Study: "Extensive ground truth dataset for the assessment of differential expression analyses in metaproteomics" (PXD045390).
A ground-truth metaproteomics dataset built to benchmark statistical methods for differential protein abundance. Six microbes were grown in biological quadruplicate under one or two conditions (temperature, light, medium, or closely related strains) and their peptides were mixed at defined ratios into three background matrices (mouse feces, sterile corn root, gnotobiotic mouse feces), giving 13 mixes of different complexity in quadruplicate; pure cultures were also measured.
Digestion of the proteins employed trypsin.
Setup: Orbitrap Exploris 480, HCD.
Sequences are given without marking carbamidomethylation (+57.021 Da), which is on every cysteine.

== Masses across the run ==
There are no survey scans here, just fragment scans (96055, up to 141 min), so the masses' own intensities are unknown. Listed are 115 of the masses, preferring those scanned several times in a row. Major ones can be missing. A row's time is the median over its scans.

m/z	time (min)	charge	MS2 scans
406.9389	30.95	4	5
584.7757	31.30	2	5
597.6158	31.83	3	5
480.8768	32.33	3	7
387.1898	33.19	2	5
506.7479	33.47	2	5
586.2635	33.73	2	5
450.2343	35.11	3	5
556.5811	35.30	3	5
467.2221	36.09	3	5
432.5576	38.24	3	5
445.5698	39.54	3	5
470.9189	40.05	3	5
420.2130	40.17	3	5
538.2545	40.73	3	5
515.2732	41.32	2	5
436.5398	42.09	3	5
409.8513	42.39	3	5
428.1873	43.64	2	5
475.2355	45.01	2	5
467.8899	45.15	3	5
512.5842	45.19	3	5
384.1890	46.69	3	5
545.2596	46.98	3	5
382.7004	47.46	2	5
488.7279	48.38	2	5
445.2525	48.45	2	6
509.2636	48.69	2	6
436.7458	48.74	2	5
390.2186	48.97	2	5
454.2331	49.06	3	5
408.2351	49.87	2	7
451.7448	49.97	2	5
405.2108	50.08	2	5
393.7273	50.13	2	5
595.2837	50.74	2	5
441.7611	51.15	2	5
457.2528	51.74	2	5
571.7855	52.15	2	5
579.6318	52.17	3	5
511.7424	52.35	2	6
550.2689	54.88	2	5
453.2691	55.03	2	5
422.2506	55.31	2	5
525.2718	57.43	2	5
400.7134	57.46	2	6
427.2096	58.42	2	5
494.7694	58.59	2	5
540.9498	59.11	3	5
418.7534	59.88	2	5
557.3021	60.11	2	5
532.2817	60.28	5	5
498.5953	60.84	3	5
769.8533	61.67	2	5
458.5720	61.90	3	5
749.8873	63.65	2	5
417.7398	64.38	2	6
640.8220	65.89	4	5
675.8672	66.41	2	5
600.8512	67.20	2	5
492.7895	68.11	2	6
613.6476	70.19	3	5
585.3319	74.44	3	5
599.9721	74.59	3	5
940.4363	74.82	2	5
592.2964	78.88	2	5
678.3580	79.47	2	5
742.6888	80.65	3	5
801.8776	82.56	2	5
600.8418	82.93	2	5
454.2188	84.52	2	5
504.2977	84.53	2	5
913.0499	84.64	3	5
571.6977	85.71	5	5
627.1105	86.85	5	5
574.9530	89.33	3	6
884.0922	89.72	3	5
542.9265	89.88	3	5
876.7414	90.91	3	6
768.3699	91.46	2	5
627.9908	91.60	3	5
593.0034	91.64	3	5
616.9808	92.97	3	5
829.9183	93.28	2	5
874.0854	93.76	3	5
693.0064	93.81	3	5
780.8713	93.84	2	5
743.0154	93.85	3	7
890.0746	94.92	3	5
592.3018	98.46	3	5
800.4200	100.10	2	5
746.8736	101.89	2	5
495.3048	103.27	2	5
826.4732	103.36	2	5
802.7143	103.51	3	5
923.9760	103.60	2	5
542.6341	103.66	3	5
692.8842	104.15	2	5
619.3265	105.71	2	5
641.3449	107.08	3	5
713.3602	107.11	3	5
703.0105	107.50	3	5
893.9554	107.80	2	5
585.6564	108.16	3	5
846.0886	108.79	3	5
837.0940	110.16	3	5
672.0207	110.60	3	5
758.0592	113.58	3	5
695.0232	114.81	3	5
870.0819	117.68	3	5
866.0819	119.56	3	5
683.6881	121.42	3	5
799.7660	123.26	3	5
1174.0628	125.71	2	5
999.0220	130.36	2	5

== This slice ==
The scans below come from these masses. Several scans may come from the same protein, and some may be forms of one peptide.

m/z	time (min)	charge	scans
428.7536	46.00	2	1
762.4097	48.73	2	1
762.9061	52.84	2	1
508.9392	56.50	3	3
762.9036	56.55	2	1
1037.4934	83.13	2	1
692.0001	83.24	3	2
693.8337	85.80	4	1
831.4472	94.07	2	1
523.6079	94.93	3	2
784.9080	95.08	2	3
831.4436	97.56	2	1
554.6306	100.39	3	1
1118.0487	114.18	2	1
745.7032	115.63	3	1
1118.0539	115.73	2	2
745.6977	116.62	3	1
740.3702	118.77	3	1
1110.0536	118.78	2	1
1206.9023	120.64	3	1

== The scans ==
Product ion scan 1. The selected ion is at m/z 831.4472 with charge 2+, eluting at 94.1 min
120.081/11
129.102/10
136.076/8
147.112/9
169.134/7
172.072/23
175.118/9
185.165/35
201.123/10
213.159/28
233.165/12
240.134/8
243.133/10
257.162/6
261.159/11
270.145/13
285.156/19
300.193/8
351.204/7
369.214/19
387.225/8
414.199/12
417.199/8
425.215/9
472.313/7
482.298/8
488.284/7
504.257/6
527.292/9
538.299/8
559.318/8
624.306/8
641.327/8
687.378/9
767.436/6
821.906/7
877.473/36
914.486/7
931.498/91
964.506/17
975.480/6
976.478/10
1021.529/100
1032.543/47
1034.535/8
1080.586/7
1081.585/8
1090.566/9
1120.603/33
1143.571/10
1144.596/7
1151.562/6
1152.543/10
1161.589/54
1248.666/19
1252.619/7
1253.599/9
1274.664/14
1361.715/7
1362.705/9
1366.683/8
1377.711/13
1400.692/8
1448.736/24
Possible sequences: {"VLSSIETPFQANGGLK isolated at M+1": "almost certain, 99%"}
Assignments:
| m/z | ion |
|---|---|
| 120.08 | F immonium |
| 129.10 | y1-H2O |
| 147.11 | y1 |
| 172.07 | internal NG |
| 185.17 | a2 |
| 201.12 | internal LS |
| 213.16 | b2 |
| 243.13 | internal IE |
| 300.19 | b3 |
| 369.21 | b4-H2O |
| 387.23 | b4 |
| 417.20 | internal SSIE |
| 482.30 | b5-H2O |
| 488.28 | y5 |
| 559.32 | y6 |
| 687.38 | y7 |
| 931.50 | y9 |
| 1032.54 | y10 |
| 1143.57 | y11-H2O |
| 1161.59 | y11 |
| 1274.66 | y12 |
| 1361.72 | y13 |
| 1448.74 | y14 |

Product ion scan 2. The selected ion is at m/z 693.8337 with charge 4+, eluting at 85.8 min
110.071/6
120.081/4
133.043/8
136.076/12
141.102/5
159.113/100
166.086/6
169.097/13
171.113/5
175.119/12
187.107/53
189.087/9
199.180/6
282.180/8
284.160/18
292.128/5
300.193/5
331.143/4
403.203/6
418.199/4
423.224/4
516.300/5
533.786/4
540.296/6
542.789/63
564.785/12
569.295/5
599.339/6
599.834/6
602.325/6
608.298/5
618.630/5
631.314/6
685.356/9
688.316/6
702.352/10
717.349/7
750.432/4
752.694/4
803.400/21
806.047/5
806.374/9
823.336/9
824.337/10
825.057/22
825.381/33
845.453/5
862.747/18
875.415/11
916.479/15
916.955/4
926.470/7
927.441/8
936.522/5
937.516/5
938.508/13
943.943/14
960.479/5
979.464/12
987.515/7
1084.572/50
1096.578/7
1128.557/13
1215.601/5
Possible sequences: {"SVLGCANLAHGFAVCSPADKDALAGDR": "almost certain, 99%"}
Assignments:
| m/z | ion |
|---|---|
| 110.07 | H immonium |
| 120.08 | F immonium |
| 133.04 | C(cam) immonium |
| 159.11 | a2 |
| 169.10 | b2-H2O |
| 171.11 | internal LG |
| 175.12 | y1 |
| 187.11 | b2 |
| 282.18 | b3-H2O |
| 300.19 | b3 |
| 331.14 | internal LGC |
| 418.20 | y4 |
| 423.22 | y8^2+ |
| 564.79 | y11^2+ |
| 602.33 | y6 |
| 608.30 | y12^2+ |
| 688.32 | y13^2+ |
| 717.35 | y7 |
| 752.69 | y22^3+ |
| 806.05 | y23^3+ |
| 806.37 | y23^3+ isotope |
| 825.06 | y24^3+ |
| 845.45 | y8 |
| 862.75 | y25^3+ |
| 875.42 | y17^2+ |
| 943.94 | y18^2+ |
| 960.48 | y9 |
| 979.46 | y19^2+ |
| 1128.56 | y11 |
| 1215.60 | y12 |
Likely co-fragmented peptide: TSIPALTADIGGNR, charge 2, m/z 693.37; its peaks: b2 189.09, y4 403.20, y6 631.31, y7 702.35, y8 803.40, y9 916.48, y10 987.52, y11 1084.57

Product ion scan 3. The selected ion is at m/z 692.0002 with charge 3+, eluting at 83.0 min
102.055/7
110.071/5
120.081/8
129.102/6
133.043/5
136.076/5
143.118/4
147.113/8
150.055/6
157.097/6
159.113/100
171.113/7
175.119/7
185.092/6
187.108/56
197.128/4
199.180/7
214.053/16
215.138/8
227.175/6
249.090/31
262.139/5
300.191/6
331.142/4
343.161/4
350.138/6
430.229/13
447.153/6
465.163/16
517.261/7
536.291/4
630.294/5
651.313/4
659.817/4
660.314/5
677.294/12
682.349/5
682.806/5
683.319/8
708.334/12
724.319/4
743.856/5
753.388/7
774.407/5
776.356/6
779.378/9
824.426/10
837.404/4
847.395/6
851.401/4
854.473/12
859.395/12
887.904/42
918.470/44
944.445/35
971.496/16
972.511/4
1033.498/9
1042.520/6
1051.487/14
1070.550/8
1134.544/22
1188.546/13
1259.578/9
Compared with scan 2, this peptide measures about 698.33 Da lighter. Shared peaks include that scan's b2 and b3. Shifted by that mass, divided by the ion's charge: scan 2's y11 to 430.23 (y4 here), y12 to 517.26 (y5 here), y19^2+ to 630.29 (y12^2+ here).
Possible sequences: {"SVLGCANLAHGFAVCSPADK": "almost certain, 99%"}
Assignments:
| m/z | ion |
|---|---|
| 110.07 | H immonium |
| 120.08 | F immonium |
| 129.10 | y1-H2O |
| 133.04 | C(cam) immonium |
| 143.12 | internal LG-CO |
| 147.11 | y1 |
| 157.10 | internal SP-CO |
| 159.11 | a2 |
| 171.11 | internal LG |
| 185.09 | internal SP |
| 187.11 | b2 |
| 262.14 | y2 |
| 300.19 | b3 |
| 331.14 | internal LGC |
| 430.23 | y4 |
| 517.26 | y5 |
| 630.29 | y12^2+ |
| 677.29 | y6 |
| 743.86 | y14^2+ |
| 776.36 | y7 |
| 847.40 | y8 |
| 859.40 | y16^2+ |
| 887.90 | y17^2+ |
| 944.45 | y18^2+ |
| 1051.49 | y10 |
| 1188.55 | y11 |
| 1259.58 | y12 |
Likely co-fragmented peptide: TM(ox)TDPLGDM(ox)LTR, charge 2, m/z 691.82; its peaks: y1 175.12, b2 249.09, b3 350.14, b4 465.16, y5 651.31, y6 708.33, y8 918.47, y9 1033.50, y10 1134.54

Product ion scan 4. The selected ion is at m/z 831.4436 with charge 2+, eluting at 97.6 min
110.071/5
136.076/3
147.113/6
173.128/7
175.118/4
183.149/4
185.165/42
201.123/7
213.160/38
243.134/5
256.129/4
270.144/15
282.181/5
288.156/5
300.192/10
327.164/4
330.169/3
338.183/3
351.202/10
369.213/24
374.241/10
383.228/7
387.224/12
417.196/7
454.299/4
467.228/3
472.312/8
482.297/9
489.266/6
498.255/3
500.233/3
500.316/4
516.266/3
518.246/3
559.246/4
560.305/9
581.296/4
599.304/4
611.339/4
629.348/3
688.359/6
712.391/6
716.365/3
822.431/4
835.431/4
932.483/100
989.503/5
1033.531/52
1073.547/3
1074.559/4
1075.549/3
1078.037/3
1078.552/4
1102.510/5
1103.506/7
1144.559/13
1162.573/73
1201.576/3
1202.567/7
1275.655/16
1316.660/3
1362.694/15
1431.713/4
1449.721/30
Possible sequences: {"VLSSIETPFQAN(deam)GGLK": "almost certain, 99%"}
Assignments:
| m/z | ion |
|---|---|
| 147.11 | y1 |
| 173.13 | internal LS-CO |
| 185.17 | a2 |
| 201.12 | internal LS |
| 213.16 | b2 |
| 243.13 | internal IE |
| 270.14 | internal LSS-H2O |
| 282.18 | b3-H2O |
| 288.16 | internal LSS |
| 300.19 | b3 |
| 330.17 | internal SIE |
| 369.21 | b4-H2O |
| 374.24 | y4 |
| 387.22 | b4 |
| 417.20 | internal SSIE |
| 482.30 | b5-H2O |
| 489.27 | y5 |
| 560.31 | y6 |
| 611.34 | b6-H2O |
| 629.35 | b6 |
| 688.36 | y7 |
| 712.39 | b7-H2O |
| 716.37 | y14-H2O^2+ |
| 822.43 | precursor-H2O^2+ |
| 835.43 | y8 |
| 932.48 | y9 |
| 1033.53 | y10 |
| 1144.56 | y11-H2O |
| 1162.57 | y11 |
| 1275.66 | y12 |
| 1362.69 | y13 |
| 1431.71 | y14-H2O |
| 1449.72 | y14 |

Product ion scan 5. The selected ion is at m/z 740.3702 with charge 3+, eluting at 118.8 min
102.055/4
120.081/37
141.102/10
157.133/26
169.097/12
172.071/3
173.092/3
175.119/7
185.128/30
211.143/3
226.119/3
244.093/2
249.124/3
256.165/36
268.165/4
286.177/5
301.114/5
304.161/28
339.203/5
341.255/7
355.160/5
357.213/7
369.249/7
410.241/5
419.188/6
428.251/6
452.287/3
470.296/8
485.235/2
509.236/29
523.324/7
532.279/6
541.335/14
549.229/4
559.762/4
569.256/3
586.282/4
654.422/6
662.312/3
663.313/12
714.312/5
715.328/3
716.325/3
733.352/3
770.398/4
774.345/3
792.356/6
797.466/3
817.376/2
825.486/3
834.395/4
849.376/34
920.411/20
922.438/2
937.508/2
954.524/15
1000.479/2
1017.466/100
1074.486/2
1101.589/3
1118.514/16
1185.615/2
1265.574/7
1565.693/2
Possible sequences: {"ALAITALGNEFTPAGEMIDER": "almost certain, 99%"}
Assignments:
| m/z | ion |
|---|---|
| 102.06 | E immonium |
| 120.08 | F immonium |
| 141.10 | internal PA-CO |
| 157.13 | a2 |
| 169.10 | internal PA |
| 172.07 | internal GN |
| 173.09 | internal TA |
| 175.12 | y1 |
| 185.13 | b2 |
| 226.12 | internal PAG |
| 244.09 | internal NE |
| 249.12 | internal FT |
| 256.17 | b3 |
| 268.17 | internal AIT-H2O |
| 286.18 | internal AIT |
| 301.11 | internal GNE |
| 304.16 | y2 |
| 341.26 | a4 |
| 355.16 | internal PAGE |
| 357.21 | internal AITA |
| 369.25 | b4 |
| 419.19 | y3 |
| 452.29 | b5-H2O |
| 470.30 | b5 |
| 509.24 | y9^2+ |
| 523.32 | b6-H2O |
| 541.34 | b6 |
| 559.76 | y10^2+ |
| 654.42 | b7 |
| 663.31 | y5 |
| 774.35 | y6-H2O |
| 792.36 | y6 |
| 825.49 | b9 |
| 849.38 | y7 |
| 920.41 | y8 |
| 954.52 | b10 |
| 1017.47 | y9 |
| 1101.59 | b11 |
| 1118.51 | y10 |
| 1185.62 | b12-NH3 |
| 1265.57 | y11 |
| 1565.69 | y14 |

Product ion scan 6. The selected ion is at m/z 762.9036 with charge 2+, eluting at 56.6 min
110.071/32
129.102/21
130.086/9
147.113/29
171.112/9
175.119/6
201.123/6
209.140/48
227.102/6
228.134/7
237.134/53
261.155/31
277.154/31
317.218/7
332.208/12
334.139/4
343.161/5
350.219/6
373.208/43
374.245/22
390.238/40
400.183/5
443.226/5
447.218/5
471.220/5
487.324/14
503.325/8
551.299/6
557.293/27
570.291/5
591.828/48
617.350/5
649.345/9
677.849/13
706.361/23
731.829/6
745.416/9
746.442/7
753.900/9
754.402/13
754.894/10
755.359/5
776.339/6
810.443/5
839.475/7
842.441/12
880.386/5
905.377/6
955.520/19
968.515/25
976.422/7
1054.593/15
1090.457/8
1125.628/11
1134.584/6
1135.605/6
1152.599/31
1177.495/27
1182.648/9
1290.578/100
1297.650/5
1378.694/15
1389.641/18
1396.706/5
Possible sequences: {"LGGN(deam)GAVLREPSPEK": "almost certain, 99%"}
Assignments:
| m/z | ion |
|---|---|
| 129.10 | y1-H2O |
| 130.09 | y1-NH3 |
| 147.11 | y1 |
| 171.11 | b2 |
| 227.10 | internal EP |
| 228.13 | b3 |
| 343.16 | b4 |
| 373.21 | y3 |
| 400.18 | b5 |
| 443.23 | a6 |
| 471.22 | b6 |
| 557.29 | y5 |
| 570.29 | b7 |
| 591.83 | y11^2+ |
| 649.35 | y12^2+ |
| 677.85 | y13^2+ |
| 706.36 | y14^2+ |
| 753.90 | precursor-H2O^2+ |
| 754.40 | precursor-H2O^2+ isotope |
| 839.48 | b9 |
| 842.44 | y7 |
| 955.52 | y8 |
| 968.52 | b10 |
| 1054.59 | y9 |
| 1125.63 | y10 |
| 1134.58 | b12-H2O |
| 1152.60 | b12 |
| 1182.65 | y11 |
| 1378.69 | b14 |

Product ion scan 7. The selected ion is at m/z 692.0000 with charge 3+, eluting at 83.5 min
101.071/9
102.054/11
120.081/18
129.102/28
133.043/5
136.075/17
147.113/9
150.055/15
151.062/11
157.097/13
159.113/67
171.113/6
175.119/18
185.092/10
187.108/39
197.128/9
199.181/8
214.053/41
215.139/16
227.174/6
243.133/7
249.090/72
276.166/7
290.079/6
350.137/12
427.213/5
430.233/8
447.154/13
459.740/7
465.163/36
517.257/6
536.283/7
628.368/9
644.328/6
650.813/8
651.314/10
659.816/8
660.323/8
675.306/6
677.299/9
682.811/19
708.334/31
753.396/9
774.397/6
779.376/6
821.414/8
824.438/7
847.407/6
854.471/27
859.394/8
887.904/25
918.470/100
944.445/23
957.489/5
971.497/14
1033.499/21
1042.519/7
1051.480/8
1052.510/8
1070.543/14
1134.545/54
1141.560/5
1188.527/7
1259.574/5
The same precursor as scan 3 and at about the same time. Recurring here: that scan's y6, y8, y10, y11, y12, y16^2+, y17^2+ and y18^2+.
Possible sequences: {"SVLGCANLAHGFAVCSPADK": "almost certain, 99%"}
Assignments:
| m/z | ion |
|---|---|
| 120.08 | F immonium |
| 129.10 | y1-H2O |
| 133.04 | C(cam) immonium |
| 147.11 | y1 |
| 159.11 | a2 |
| 187.11 | b2 |
| 430.23 | y4 |
| 517.26 | y5 |
| 677.30 | y6 |
| 779.38 | b15^2+ |
| 847.41 | y8 |
| 859.39 | y16^2+ |
| 887.90 | y17^2+ |
| 944.45 | y18^2+ |
| 1051.48 | y10 |
| 1188.53 | y11 |
| 1259.57 | y12 |
Likely co-fragmented peptide: TM(ox)TDPLGDM(ox)LTR, charge 2, m/z 691.82; its peaks: y1 175.12, b2 249.09, y2 276.17, b3 350.14, b4 465.16, y4 536.28, y5 651.31, b6 675.31, y6 708.33, y7 821.41, y8 918.47, y9 1033.50, y10 1134.55

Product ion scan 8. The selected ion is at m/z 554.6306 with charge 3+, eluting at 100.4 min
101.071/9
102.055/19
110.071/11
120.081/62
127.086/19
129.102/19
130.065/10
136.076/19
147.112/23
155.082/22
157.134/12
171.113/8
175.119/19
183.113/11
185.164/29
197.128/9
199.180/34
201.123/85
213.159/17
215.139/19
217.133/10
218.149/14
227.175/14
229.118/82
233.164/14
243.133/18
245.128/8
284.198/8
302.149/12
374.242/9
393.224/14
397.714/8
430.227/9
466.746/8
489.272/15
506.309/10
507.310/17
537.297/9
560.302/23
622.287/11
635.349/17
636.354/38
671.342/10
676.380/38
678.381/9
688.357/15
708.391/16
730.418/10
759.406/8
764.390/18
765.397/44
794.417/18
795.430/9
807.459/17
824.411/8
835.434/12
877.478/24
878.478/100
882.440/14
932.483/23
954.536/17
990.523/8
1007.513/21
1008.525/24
The same neutral mass as scan 4, at another charge, but 3 min later. Shared peaks include that scan's b2, y1, y4, y5, y6, y7, y8 and y9.
Possible sequences: {"VLSSIETPFQAN(deam)GGLK": "almost certain, 98%"}
Assignments:
| m/z | ion |
|---|---|
| 101.07 | Q immonium |
| 102.06 | E immonium |
| 120.08 | F immonium |
| 129.10 | y1-H2O |
| 147.11 | y1 |
| 185.16 | a2 |
| 213.16 | b2 |
| 374.24 | y4 |
| 466.75 | y9^2+ |
| 489.27 | y5 |
| 560.30 | y6 |
| 671.34 | y7-NH3 |
| 688.36 | y7 |
| 835.43 | y8 |
| 932.48 | y9 |

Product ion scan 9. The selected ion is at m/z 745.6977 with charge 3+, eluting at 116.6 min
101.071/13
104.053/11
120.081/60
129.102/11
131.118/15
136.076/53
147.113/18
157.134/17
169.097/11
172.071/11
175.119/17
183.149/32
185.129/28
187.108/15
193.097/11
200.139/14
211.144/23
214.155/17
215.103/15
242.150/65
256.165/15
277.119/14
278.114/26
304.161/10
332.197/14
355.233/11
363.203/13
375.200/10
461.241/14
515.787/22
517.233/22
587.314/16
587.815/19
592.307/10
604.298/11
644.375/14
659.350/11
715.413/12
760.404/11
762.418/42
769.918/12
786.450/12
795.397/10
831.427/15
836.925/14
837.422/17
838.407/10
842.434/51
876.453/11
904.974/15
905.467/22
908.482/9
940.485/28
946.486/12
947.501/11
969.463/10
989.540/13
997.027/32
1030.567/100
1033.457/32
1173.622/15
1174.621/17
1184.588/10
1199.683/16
Relative to scan 5, the neutral mass is about 15.98 Da heavier. Recurring here: scan 5's b2, b3, y1 and y2. Shifted by that mass, divided by the ion's charge: scan 5's y9 to 1033.46, y9^2+ to 517.23.
Possible sequences: {"ALAITALGNEFTPAGEM(ox)IDER": "highly likely, 90%"}
Assignments:
| m/z | ion |
|---|---|
| 104.05 | M immonium |
| 120.08 | F immonium |
| 157.13 | a2 |
| 175.12 | y1 |
| 185.13 | b2 |
| 256.17 | b3 |
| 304.16 | y2 |
| 517.23 | y9^2+ |
| 969.46 | y9-CH4SO |
| 1033.46 | y9 |

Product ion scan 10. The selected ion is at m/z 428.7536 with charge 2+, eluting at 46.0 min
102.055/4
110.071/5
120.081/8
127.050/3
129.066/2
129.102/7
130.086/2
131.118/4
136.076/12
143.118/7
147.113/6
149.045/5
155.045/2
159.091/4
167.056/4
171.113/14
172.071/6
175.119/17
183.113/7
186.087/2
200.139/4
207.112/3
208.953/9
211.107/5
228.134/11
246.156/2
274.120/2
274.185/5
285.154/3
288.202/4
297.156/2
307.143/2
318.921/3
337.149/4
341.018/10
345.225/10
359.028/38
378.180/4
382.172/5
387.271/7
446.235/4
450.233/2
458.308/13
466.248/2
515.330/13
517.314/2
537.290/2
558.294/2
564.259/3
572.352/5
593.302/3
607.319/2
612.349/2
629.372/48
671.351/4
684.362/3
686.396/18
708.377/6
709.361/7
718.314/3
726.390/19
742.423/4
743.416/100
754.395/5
Possible sequences: {"LGGNGAVLR": "about even, 50%", "INGNLAVR": "about even, 45%"}
More than one sequence is compatible with the scan.
Assignments for the leading candidate:
| m/z | ion |
|---|---|
| 129.07 | internal GA |
| 143.12 | a2 |
| 171.11 | b2 |
| 172.07 | internal GN |
| 175.12 | y1 |
| 200.14 | a3 |
| 228.13 | b3 |
| 288.20 | y2 |
| 382.17 | b5-NH3 |
| 387.27 | y3 |
| 458.31 | y4 |
| 515.33 | y5 |
| 612.35 | y6-NH3 |
| 629.37 | y6 |
| 686.40 | y7 |
| 726.39 | y8-NH3 |
| 743.42 | y8 |

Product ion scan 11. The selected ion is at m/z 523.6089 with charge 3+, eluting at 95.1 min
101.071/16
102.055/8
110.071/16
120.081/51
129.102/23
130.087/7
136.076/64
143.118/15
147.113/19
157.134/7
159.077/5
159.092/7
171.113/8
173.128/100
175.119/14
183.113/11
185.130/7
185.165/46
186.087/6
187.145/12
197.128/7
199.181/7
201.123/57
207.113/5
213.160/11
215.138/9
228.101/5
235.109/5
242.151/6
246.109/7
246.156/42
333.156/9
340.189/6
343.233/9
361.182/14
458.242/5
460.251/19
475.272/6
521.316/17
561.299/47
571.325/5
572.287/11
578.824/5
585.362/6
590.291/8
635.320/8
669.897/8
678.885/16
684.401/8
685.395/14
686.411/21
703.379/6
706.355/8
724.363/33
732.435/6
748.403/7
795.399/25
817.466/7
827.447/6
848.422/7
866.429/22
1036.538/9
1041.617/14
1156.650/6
Possible sequences: {"TVFGQGLAAYTVDAR": "almost certain, 99%"}
Assignments:
| m/z | ion |
|---|---|
| 101.07 | Q immonium |
| 120.08 | F immonium |
| 136.08 | Y immonium |
| 143.12 | internal GL-CO |
| 157.13 | internal LA-CO |
| 171.11 | internal GL |
| 173.13 | a2 |
| 175.12 | y1 |
| 183.11 | b2-H2O |
| 185.13 | internal LA |
| 186.09 | internal GQ |
| 201.12 | b2 |
| 207.11 | internal AY-CO |
| 235.11 | internal AY |
| 242.15 | internal GLA |
| 246.16 | y2 |
| 333.16 | internal FGQ |
| 361.18 | y3 |
| 460.25 | y4 |
| 561.30 | y5 |
| 572.29 | b6-H2O |
| 590.29 | b6 |
| 703.38 | b7 |
| 706.36 | y6-H2O |
| 724.36 | y6 |
| 795.40 | y7 |
| 827.45 | b9-H2O |
| 848.42 | y8-H2O |
| 866.43 | y8 |
| 1036.54 | y10 |

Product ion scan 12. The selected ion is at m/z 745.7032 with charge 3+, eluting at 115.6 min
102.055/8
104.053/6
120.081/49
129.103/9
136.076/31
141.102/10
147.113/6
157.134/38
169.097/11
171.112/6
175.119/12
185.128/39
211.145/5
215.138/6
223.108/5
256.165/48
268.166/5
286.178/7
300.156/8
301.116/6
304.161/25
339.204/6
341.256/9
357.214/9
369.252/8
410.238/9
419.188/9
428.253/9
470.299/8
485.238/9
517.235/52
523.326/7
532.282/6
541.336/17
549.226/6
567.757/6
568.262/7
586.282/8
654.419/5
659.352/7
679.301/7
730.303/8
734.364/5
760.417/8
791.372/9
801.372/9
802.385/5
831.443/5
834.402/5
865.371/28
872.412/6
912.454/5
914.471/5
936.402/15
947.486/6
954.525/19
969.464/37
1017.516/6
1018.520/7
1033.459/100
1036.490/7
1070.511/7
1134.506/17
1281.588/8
Same precursor as scan 9. Recurring here: scan 9's b2, b3, y1, y2, y9 and y9^2+.
Possible sequences: {"ALAITALGNEFTPAGEM(ox)IDER": "almost certain, 99%"}
Assignments:
| m/z | ion |
|---|---|
| 102.06 | E immonium |
| 104.05 | M immonium |
| 120.08 | F immonium |
| 141.10 | internal PA-CO |
| 157.13 | a2 |
| 169.10 | internal PA |
| 171.11 | internal LG |
| 175.12 | y1 |
| 185.13 | b2 |
| 215.14 | internal IT |
| 256.17 | b3 |
| 268.17 | internal AIT-H2O |
| 286.18 | internal AIT |
| 301.12 | internal GNE |
| 304.16 | y2 |
| 341.26 | a4 |
| 357.21 | internal AITA |
| 369.25 | b4 |
| 419.19 | y3 |
| 470.30 | b5 |
| 485.24 | y9-CH4SO^2+ |
| 517.24 | y9^2+ |
| 523.33 | b6-H2O |
| 541.34 | b6 |
| 567.76 | y10^2+ |
| 568.26 | y10^2+ isotope |
| 654.42 | b7 |
| 679.30 | y5 |
| 801.37 | y7-CH4SO |
| 865.37 | y7 |
| 872.41 | y8-CH4SO |
| 936.40 | y8 |
| 954.53 | b10 |
| 969.46 | y9-CH4SO |
| 1033.46 | y9 |
| 1070.51 | y10-CH4SO |
| 1134.51 | y10 |
| 1281.59 | y11 |

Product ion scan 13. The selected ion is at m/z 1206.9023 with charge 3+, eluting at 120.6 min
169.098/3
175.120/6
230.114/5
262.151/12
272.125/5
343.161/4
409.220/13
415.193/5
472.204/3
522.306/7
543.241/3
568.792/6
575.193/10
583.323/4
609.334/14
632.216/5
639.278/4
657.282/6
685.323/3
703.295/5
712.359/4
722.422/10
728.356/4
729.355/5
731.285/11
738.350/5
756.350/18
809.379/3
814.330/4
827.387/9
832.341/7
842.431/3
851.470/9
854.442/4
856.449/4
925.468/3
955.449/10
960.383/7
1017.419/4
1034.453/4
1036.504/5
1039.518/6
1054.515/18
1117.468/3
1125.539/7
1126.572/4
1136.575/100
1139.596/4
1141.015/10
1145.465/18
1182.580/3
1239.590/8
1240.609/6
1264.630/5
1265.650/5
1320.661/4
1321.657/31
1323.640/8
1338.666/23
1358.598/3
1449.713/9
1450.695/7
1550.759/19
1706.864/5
Possible sequences: {"EAAAEAGGVAQVAGGVPAMCDGVTQGQPGMELSLFSR": "almost certain, 99%"}
Assignments:
| m/z | ion |
|---|---|
| 169.10 | internal PA |
| 175.12 | y1 |
| 230.11 | internal TQ |
| 262.15 | y2 |
| 272.13 | b3 |
| 343.16 | b4 |
| 409.22 | y3 |
| 415.19 | internal TQGQ |
| 472.20 | b5 |
| 522.31 | y4 |
| 543.24 | b6 |
| 568.79 | y10^2+ |
| 575.19 | internal PAMCD |
| 609.33 | y5 |
| 632.22 | internal PAMCDG |
| 639.28 | b8-H2O |
| 657.28 | b8 |
| 722.42 | y6 |
| 728.36 | a9 |
| 738.35 | b9-H2O |
| 756.35 | b9 |
| 809.38 | b10-H2O |
| 827.39 | b10 |
| 851.47 | y7 |
| 955.45 | b11 |
| 1036.50 | b12-H2O |
| 1039.52 | y9 |
| 1054.52 | b12 |
| 1125.54 | b13 |
| 1136.58 | y10 |
| 1141.02 | y21^2+ |
| 1182.58 | b14 |
| 1239.59 | b15 |
| 1264.63 | y11 |
| 1320.66 | b16-H2O |
| 1321.66 | y12 |
| 1323.64 | y26-H2O^2+ |
| 1338.67 | b16 |
| 1449.71 | y13 |
| 1550.76 | y14 |
| 1706.86 | y16 |

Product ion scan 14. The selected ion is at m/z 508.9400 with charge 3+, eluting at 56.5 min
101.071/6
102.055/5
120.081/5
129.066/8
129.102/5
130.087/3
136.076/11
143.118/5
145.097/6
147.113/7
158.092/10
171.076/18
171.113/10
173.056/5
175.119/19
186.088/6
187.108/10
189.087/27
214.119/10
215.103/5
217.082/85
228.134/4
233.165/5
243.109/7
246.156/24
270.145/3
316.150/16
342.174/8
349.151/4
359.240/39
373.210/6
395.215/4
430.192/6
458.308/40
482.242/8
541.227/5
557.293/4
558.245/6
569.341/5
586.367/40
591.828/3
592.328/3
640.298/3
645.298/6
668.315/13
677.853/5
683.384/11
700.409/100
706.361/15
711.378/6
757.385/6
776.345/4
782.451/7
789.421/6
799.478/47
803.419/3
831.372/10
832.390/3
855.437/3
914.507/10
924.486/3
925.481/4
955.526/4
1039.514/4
The same neutral mass as scan 6, at another charge and at about the same time. Recurring here: scan 6's b3, y1, y3, y5, y8, y11^2+, y13^2+ and y14^2+.
Possible sequences: {"LGGN(deam)GAVLREPSPEK": "highly likely, 85%"}
Assignments:
| m/z | ion |
|---|---|
| 102.06 | E immonium |
| 129.10 | y1-H2O |
| 130.09 | y1-NH3 |
| 143.12 | a2 |
| 147.11 | y1 |
| 171.11 | b2 |
| 187.11 | y3^2+ |
| 228.13 | b3 |
| 270.15 | y5-H2O^2+ |
| 373.21 | y3 |
| 557.29 | y5 |
| 591.83 | y11^2+ |
| 592.33 | y11^2+ isotope |
| 677.85 | y13^2+ |
| 706.36 | y14^2+ |
| 955.53 | y8 |

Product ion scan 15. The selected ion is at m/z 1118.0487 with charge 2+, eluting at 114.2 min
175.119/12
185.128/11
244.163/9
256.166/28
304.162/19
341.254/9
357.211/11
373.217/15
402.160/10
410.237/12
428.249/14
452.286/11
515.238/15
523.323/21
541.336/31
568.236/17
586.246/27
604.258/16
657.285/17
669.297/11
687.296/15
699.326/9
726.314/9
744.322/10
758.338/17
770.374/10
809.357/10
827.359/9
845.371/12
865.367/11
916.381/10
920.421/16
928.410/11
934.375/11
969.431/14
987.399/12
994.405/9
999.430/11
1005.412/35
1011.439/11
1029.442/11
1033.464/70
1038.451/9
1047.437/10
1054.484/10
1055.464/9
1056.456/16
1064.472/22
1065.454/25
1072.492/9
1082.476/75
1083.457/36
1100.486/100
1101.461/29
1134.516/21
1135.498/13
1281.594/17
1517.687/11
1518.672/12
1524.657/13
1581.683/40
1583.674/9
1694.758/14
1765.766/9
The same neutral mass as scan 12, at another charge. Recurring here: that scan's b3, b6, y1, y2, y7, y9, y10 and y11.
Possible sequences: {"ALAITALGNEFTPAGEM(ox)IDER": "almost certain, 99%"}
Assignments:
| m/z | ion |
|---|---|
| 175.12 | y1 |
| 185.13 | b2 |
| 256.17 | b3 |
| 304.16 | y2 |
| 357.21 | internal AITA |
| 402.16 | y3-NH3 |
| 452.29 | b5-H2O |
| 515.24 | y4-NH3 |
| 523.32 | b6-H2O |
| 541.34 | b6 |
| 865.37 | y7 |
| 1033.46 | y9 |
| 1134.52 | y10 |
| 1281.59 | y11 |
| 1517.69 | y14-CH4SO |
| 1524.66 | y13 |
| 1581.68 | y14 |
| 1694.76 | y15 |

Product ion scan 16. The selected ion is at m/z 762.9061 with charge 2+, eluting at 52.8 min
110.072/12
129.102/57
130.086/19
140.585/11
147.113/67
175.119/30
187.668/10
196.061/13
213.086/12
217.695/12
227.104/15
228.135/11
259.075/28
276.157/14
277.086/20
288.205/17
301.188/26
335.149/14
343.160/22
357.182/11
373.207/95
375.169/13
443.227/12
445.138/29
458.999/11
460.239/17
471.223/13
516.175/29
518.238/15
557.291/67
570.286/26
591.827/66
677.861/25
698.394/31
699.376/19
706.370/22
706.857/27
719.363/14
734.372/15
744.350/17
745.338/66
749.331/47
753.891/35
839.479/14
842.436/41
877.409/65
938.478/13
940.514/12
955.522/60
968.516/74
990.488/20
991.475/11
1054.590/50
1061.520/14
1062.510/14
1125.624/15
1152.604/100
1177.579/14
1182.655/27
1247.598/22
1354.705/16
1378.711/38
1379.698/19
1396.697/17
Same neutral mass as scan 14, in a different charge state, but 4 min earlier. Recurring here: scan 14's b3, y1, y3, y5, y8, y11^2+, y13^2+ and y14^2+.
Possible sequences: {"LGGN(deam)GAVLREPSPEK": "almost certain, 99%"}
Assignments:
| m/z | ion |
|---|---|
| 129.10 | y1-H2O |
| 130.09 | y1-NH3 |
| 147.11 | y1 |
| 227.10 | internal EP |
| 228.14 | b3 |
| 276.16 | y2 |
| 343.16 | b4 |
| 373.21 | y3 |
| 443.23 | a6 |
| 460.24 | y4 |
| 471.22 | b6 |
| 557.29 | y5 |
| 570.29 | b7 |
| 591.83 | y11^2+ |
| 677.86 | y13^2+ |
| 706.37 | y14^2+ |
| 753.89 | precursor-H2O^2+ |
| 839.48 | b9 |
| 842.44 | y7 |
| 938.48 | y8-NH3 |
| 955.52 | y8 |
| 968.52 | b10 |
| 1054.59 | y9 |
| 1125.62 | y10 |
| 1152.60 | b12 |
| 1182.66 | y11 |
| 1354.71 | y13 |
| 1378.71 | b14 |

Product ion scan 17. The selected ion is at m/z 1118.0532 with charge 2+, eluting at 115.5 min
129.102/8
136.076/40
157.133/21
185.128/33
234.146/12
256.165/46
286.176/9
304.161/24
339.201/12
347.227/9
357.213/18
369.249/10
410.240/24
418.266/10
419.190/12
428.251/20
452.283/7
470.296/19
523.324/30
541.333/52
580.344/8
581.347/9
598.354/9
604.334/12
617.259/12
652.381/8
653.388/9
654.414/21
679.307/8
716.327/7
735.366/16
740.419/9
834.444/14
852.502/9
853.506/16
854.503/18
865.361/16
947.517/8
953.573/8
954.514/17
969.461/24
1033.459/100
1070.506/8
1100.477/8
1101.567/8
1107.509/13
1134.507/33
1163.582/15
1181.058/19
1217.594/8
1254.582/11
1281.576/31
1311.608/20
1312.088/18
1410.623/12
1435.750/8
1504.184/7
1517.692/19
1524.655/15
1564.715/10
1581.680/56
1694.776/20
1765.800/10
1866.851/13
The same neutral mass as scan 12, in a different charge state and at about the same time. Recurring here: scan 12's b6, b7, y2, y3, y5, y9, y10 and y11.
Possible sequences: {"ALAITALGNEFTPAGEM(ox)IDER": "almost certain, 99%"}
Assignments:
| m/z | ion |
|---|---|
| 157.13 | a2 |
| 185.13 | b2 |
| 256.17 | b3 |
| 286.18 | internal AIT |
| 304.16 | y2 |
| 357.21 | internal AITA |
| 369.25 | b4 |
| 419.19 | y3 |
| 452.28 | b5-H2O |
| 470.30 | b5 |
| 523.32 | b6-H2O |
| 541.33 | b6 |
| 654.41 | b7 |
| 679.31 | y5 |
| 969.46 | y9-CH4SO |
| 1033.46 | y9 |
| 1070.51 | y10-CH4SO |
| 1134.51 | y10 |
| 1281.58 | y11 |
| 1410.62 | y12 |
| 1517.69 | y14-CH4SO |
| 1524.66 | y13 |
| 1581.68 | y14 |
| 1694.78 | y15 |
| 1765.80 | y16 |
| 1866.85 | y17 |
Likely co-fragmented peptide: LAYDNGVNFFDNAEGYESGKSEIVMGEALSK, charge 3, m/z 1118.85; its peaks: y2 234.15, y3 347.23, y4 418.27, y7 735.37, y9 947.52, y14 1435.75

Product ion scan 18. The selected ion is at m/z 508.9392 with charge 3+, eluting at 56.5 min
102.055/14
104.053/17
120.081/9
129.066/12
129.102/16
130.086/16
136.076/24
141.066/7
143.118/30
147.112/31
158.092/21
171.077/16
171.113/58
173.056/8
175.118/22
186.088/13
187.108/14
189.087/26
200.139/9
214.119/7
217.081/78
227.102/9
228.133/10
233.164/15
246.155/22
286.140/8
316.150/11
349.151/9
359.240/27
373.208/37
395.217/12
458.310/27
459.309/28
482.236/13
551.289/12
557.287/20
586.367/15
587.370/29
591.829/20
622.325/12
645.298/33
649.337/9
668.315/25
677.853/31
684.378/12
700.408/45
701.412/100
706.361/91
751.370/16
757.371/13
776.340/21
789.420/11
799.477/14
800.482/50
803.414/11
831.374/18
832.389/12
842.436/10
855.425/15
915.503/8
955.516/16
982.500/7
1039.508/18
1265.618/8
The same neutral mass as scan 16, in a different charge state, but 4 min later. Recurring here: scan 16's y1, y3, y5, y7, y8, y11^2+, y13^2+ and y14^2+.
Possible sequences: {"LGGN(deam)GAVLREPSPEK": "almost certain, 99%"}
Assignments:
| m/z | ion |
|---|---|
| 102.06 | E immonium |
| 129.10 | y1-H2O |
| 130.09 | y1-NH3 |
| 143.12 | a2 |
| 147.11 | y1 |
| 171.11 | b2 |
| 187.11 | y3^2+ |
| 200.14 | a3 |
| 228.13 | b3 |
| 373.21 | y3 |
| 557.29 | y5 |
| 591.83 | y11^2+ |
| 649.34 | y12^2+ |
| 668.32 | y6-H2O |
| 677.85 | y13^2+ |
| 706.36 | y14^2+ |
| 842.44 | y7 |
| 955.52 | y8 |

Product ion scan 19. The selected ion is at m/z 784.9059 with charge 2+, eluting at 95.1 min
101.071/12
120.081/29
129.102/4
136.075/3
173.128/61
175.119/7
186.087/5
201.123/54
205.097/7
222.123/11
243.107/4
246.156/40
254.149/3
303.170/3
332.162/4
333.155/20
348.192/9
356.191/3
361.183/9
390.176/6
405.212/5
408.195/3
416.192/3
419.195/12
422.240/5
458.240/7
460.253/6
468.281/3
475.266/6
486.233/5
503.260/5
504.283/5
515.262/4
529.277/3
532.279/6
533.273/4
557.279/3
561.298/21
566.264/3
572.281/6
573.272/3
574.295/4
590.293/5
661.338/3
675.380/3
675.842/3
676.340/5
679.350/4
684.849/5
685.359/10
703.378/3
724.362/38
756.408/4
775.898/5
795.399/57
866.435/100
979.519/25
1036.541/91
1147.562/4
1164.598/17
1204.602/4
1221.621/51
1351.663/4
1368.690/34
Same neutral mass as scan 11, in a different charge state and at about the same time. Recurring here: scan 11's y2, y3, y4, y5, y6, y7, y8 and y10.
Possible sequences: {"TVFGQGLAAYTVDAR": "almost certain, 99%"}
Assignments:
| m/z | ion |
|---|---|
| 101.07 | Q immonium |
| 120.08 | F immonium |
| 136.08 | Y immonium |
| 173.13 | a2 |
| 175.12 | y1 |
| 186.09 | internal GQ |
| 201.12 | b2 |
| 205.10 | internal FG |
| 243.11 | internal GQG |
| 246.16 | y2 |
| 333.16 | internal FGQ |
| 348.19 | b3 |
| 356.19 | internal GQGL |
| 361.18 | y3 |
| 390.18 | internal FGQG |
| 405.21 | b4 |
| 460.25 | y4 |
| 515.26 | b5-H2O |
| 533.27 | b5 |
| 561.30 | y5 |
| 572.28 | b6-H2O |
| 573.27 | b6-NH3 |
| 574.30 | y11-NH3^2+ |
| 590.29 | b6 |
| 675.38 | a7 |
| 675.84 | y13-H2O^2+ |
| 676.34 | y13-NH3^2+ |
| 684.85 | y13^2+ |
| 685.36 | b7-H2O |
| 703.38 | b7 |
| 724.36 | y6 |
| 756.41 | b8-H2O |
| 775.90 | precursor-H2O^2+ |
| 795.40 | y7 |
| 866.44 | y8 |
| 979.52 | y9 |
| 1036.54 | y10 |
| 1164.60 | y11 |
| 1204.60 | y12-NH3 |
| 1221.62 | y12 |
| 1351.66 | y13-NH3 |
| 1368.69 | y13 |

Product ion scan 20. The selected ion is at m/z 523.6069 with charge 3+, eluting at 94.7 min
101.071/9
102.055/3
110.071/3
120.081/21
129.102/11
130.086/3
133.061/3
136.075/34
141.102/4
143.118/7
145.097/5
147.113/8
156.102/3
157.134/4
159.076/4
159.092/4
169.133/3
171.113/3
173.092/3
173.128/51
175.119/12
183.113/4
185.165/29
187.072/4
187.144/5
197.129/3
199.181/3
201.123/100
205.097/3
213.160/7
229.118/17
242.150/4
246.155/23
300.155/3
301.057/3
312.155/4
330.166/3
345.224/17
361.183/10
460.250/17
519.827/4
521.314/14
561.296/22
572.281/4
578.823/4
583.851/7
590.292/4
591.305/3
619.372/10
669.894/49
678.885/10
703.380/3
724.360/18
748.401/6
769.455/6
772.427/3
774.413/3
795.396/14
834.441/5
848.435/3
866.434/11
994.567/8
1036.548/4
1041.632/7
The same neutral mass as scan 19, at another charge and at about the same time. The peaks in common include scan 19's y2, y3, y4, y5, y6, y7, y8 and y10.
Possible sequences: {"TVFGQGLAAYTVDAR": "almost certain, 99%"}
Assignments:
| m/z | ion |
|---|---|
| 101.07 | Q immonium |
| 120.08 | F immonium |
| 136.08 | Y immonium |
| 143.12 | internal GL-CO |
| 159.08 | internal DA-CO |
| 171.11 | internal GL |
| 173.13 | a2 |
| 175.12 | y1 |
| 183.11 | b2-H2O |
| 187.07 | internal DA |
| 201.12 | b2 |
| 205.10 | internal FG |
| 242.15 | internal GLA |
| 246.16 | y2 |
| 361.18 | y3 |
| 460.25 | y4 |
| 561.30 | y5 |
| 572.28 | b6-H2O |
| 590.29 | b6 |
| 703.38 | b7 |
| 724.36 | y6 |
| 774.41 | b8 |
| 795.40 | y7 |
| 866.43 | y8 |
| 1036.55 | y10 |

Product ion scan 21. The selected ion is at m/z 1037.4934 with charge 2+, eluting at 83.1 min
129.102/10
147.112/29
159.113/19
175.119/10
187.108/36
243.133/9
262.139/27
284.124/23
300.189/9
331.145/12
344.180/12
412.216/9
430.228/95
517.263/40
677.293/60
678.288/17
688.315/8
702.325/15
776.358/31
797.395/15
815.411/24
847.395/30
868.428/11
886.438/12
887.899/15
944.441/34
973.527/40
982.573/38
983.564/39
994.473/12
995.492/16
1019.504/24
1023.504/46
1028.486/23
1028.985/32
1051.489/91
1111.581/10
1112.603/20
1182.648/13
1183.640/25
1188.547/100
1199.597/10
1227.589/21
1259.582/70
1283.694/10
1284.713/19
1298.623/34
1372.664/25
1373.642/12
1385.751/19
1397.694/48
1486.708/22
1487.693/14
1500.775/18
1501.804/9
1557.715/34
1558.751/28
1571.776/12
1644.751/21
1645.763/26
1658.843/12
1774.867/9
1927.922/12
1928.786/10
Same neutral mass as scan 7, at another charge and at about the same time. Recurring here: scan 7's y5, y6, y8, y10, y11, y12, y17^2+ and y18^2+.
Possible sequences: {"SVLGCANLAHGFAVCSPADK": "almost certain, 99%"}
Assignments:
| m/z | ion |
|---|---|
| 129.10 | y1-H2O |
| 147.11 | y1 |
| 159.11 | a2 |
| 187.11 | b2 |
| 262.14 | y2 |
| 284.12 | internal PAD |
| 300.19 | b3 |
| 412.22 | y4-H2O |
| 430.23 | y4 |
| 517.26 | y5 |
| 677.29 | y6 |
| 702.33 | b7 |
| 776.36 | y7 |
| 797.40 | b8-H2O |
| 815.41 | b8 |
| 847.40 | y8 |
| 868.43 | b9-H2O |
| 886.44 | b9 |
| 887.90 | y17^2+ |
| 944.44 | y18^2+ |
| 994.47 | y9 |
| 1023.50 | b10 |
| 1028.49 | precursor-H2O^2+ |
| 1028.99 | precursor-NH3^2+ |
| 1051.49 | y10 |
| 1188.55 | y11 |
| 1199.60 | a12 |
| 1227.59 | b12 |
| 1259.58 | y12 |
| 1298.62 | b13 |
| 1372.66 | y13 |
| 1397.69 | b14 |
| 1486.71 | y14 |
| 1557.72 | b15 |
| 1644.75 | b16 |
| 1645.76 | b16 isotope |

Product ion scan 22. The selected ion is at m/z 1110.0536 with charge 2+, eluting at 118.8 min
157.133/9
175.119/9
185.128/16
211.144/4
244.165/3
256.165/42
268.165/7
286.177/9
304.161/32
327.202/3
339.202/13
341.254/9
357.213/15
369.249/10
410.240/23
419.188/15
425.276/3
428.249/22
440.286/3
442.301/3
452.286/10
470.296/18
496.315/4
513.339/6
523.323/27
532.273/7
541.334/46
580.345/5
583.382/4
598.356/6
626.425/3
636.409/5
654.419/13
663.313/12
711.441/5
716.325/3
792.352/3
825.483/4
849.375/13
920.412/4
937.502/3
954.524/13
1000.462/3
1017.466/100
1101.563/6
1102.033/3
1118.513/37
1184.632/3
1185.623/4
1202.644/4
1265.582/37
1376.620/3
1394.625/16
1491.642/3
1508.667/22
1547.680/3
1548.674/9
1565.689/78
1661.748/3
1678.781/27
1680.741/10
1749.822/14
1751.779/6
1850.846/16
Same neutral mass as scan 5, in a different charge state and at about the same time. Shared peaks include that scan's y5, y6, y7, y8, y9, y10, y11 and y14.
Possible sequences: {"ALAITALGNEFTPAGEMIDER": "almost certain, 99%"}
Assignments:
| m/z | ion |
|---|---|
| 157.13 | a2 |
| 175.12 | y1 |
| 185.13 | b2 |
| 256.17 | b3 |
| 268.17 | internal AIT-H2O |
| 286.18 | internal AIT |
| 304.16 | y2 |
| 341.25 | a4 |
| 357.21 | internal AITA |
| 369.25 | b4 |
| 419.19 | y3 |
| 442.30 | a5 |
| 452.29 | b5-H2O |
| 470.30 | b5 |
| 513.34 | a6 |
| 523.32 | b6-H2O |
| 532.27 | y4 |
| 541.33 | b6 |
| 626.43 | a7 |
| 636.41 | b7-H2O |
| 654.42 | b7 |
| 663.31 | y5 |
| 711.44 | b8 |
| 792.35 | y6 |
| 825.48 | b9 |
| 849.38 | y7 |
| 920.41 | y8 |
| 937.50 | b10-NH3 |
| 954.52 | b10 |
| 1017.47 | y9 |
| 1118.51 | y10 |
| 1184.63 | b12-H2O |
| 1185.62 | b12-NH3 |
| 1202.64 | b12 |
| 1265.58 | y11 |
| 1376.62 | y12-H2O |
| 1394.63 | y12 |
| 1491.64 | y13-NH3 |
| 1508.67 | y13 |
| 1547.68 | y14-H2O |
| 1548.67 | y14-NH3 |
| 1565.69 | y14 |
| 1661.75 | y15-NH3 |
| 1678.78 | y15 |
| 1749.82 | y16 |
| 1850.85 | y17 |

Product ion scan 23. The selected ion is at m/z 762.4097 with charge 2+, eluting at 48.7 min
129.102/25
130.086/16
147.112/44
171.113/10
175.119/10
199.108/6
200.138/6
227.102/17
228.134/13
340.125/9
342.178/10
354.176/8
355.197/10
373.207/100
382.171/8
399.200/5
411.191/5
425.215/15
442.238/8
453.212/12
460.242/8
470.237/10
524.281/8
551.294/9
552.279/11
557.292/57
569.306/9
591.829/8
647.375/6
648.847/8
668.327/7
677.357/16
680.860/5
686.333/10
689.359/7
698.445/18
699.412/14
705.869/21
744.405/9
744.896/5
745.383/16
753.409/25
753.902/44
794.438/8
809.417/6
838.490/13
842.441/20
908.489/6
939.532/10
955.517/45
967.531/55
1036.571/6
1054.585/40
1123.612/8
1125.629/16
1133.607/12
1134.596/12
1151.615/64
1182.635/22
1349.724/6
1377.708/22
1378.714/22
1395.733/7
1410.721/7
Relative to scan 6, this peptide measures about 0.99 Da lighter. Shared peaks include scan 6's y3, y5, y7, y8, y9, y10, y11 and y11^2+. Shifted by that mass: that scan's b4 to 342.18, b5 to 399.20, b6 to 470.24, b7 to 569.31, b9 to 838.49.
Possible sequences: {"LGGNGAVLREPSPEK": "almost certain, 99%"}
Assignments:
| m/z | ion |
|---|---|
| 129.10 | y1-H2O |
| 130.09 | y1-NH3 |
| 147.11 | y1 |
| 171.11 | b2 |
| 199.11 | internal EP-CO |
| 200.14 | a3 |
| 227.10 | internal EP |
| 228.13 | b3 |
| 342.18 | b4 |
| 355.20 | y3-H2O |
| 373.21 | y3 |
| 382.17 | b5-NH3 |
| 399.20 | b5 |
| 442.24 | a6 |
| 453.21 | b6-NH3 |
| 460.24 | y4 |
| 470.24 | b6 |
| 524.28 | b11-NH3^2+ |
| 551.29 | b7-H2O |
| 552.28 | b7-NH3 |
| 557.29 | y5 |
| 569.31 | b7 |
| 591.83 | y11^2+ |
| 648.85 | y12^2+ |
| 668.33 | y6-H2O |
| 677.36 | y13^2+ |
| 686.33 | y6 |
| 689.36 | b14^2+ |
| 705.87 | y14^2+ |
| 753.41 | precursor-H2O^2+ |
| 753.90 | precursor-NH3^2+ |
| 838.49 | b9 |
| 842.44 | y7 |
| 939.53 | a10 |
| 955.52 | y8 |
| 967.53 | b10 |
| 1036.57 | y9-H2O |
| 1054.59 | y9 |
| 1123.61 | a12 |
| 1125.63 | y10 |
| 1133.61 | b12-H2O |
| 1134.60 | b12-NH3 |
| 1151.62 | b12 |
| 1182.64 | y11 |
| 1377.71 | b14 |
| 1378.71 | b14 isotope |
| 1410.72 | y14 |

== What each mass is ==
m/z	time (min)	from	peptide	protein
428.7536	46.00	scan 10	LGGNGAVLR (uncertain)	edd, if the peptide is right
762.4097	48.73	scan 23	LGGNGAVLREPSPEK	edd
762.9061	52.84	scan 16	LGGN(deam)GAVLREPSPEK	edd
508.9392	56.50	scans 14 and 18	LGGN(deam)GAVLREPSPEK	edd
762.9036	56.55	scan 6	LGGN(deam)GAVLREPSPEK	edd
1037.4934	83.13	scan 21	SVLGCANLAHGFAVCSPADK	edd
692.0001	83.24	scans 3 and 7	SVLGCANLAHGFAVCSPADK	edd
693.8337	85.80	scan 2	SVLGCANLAHGFAVCSPADKDALAGDR	edd
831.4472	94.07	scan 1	VLSSIETPFQANGGLK isolated at M+1	edd
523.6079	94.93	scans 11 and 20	TVFGQGLAAYTVDAR	edd
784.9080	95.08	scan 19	TVFGQGLAAYTVDAR	edd
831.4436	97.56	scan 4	VLSSIETPFQAN(deam)GGLK	edd
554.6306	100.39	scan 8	VLSSIETPFQAN(deam)GGLK	edd
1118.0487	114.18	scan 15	ALAITALGNEFTPAGEM(ox)IDER	edd
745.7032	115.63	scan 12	ALAITALGNEFTPAGEM(ox)IDER	edd
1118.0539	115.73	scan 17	ALAITALGNEFTPAGEM(ox)IDER	edd
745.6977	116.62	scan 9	ALAITALGNEFTPAGEM(ox)IDER	edd
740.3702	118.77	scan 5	ALAITALGNEFTPAGEMIDER	edd
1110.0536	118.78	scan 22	ALAITALGNEFTPAGEMIDER	edd
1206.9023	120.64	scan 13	EAAAEAGGVAQVAGGVPAMCDGVTQGQPGMELSLFSR	edd

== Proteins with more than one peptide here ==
- Scans 1, 2, 3, 4, 5, 6, 7, 8, 9, 11, 12, 13, 14, 15, 16, 17, 18, 19, 20, 21, 22 and 23: 7 peptides of Phosphogluconate dehydratase (edd, Q1MLA8, Rhizobium johnstonii). These scans cover residues 40-66, 95-131, 267-287, 374-403 and 409-424 of its 607 residues. Scan 10 may belong here too.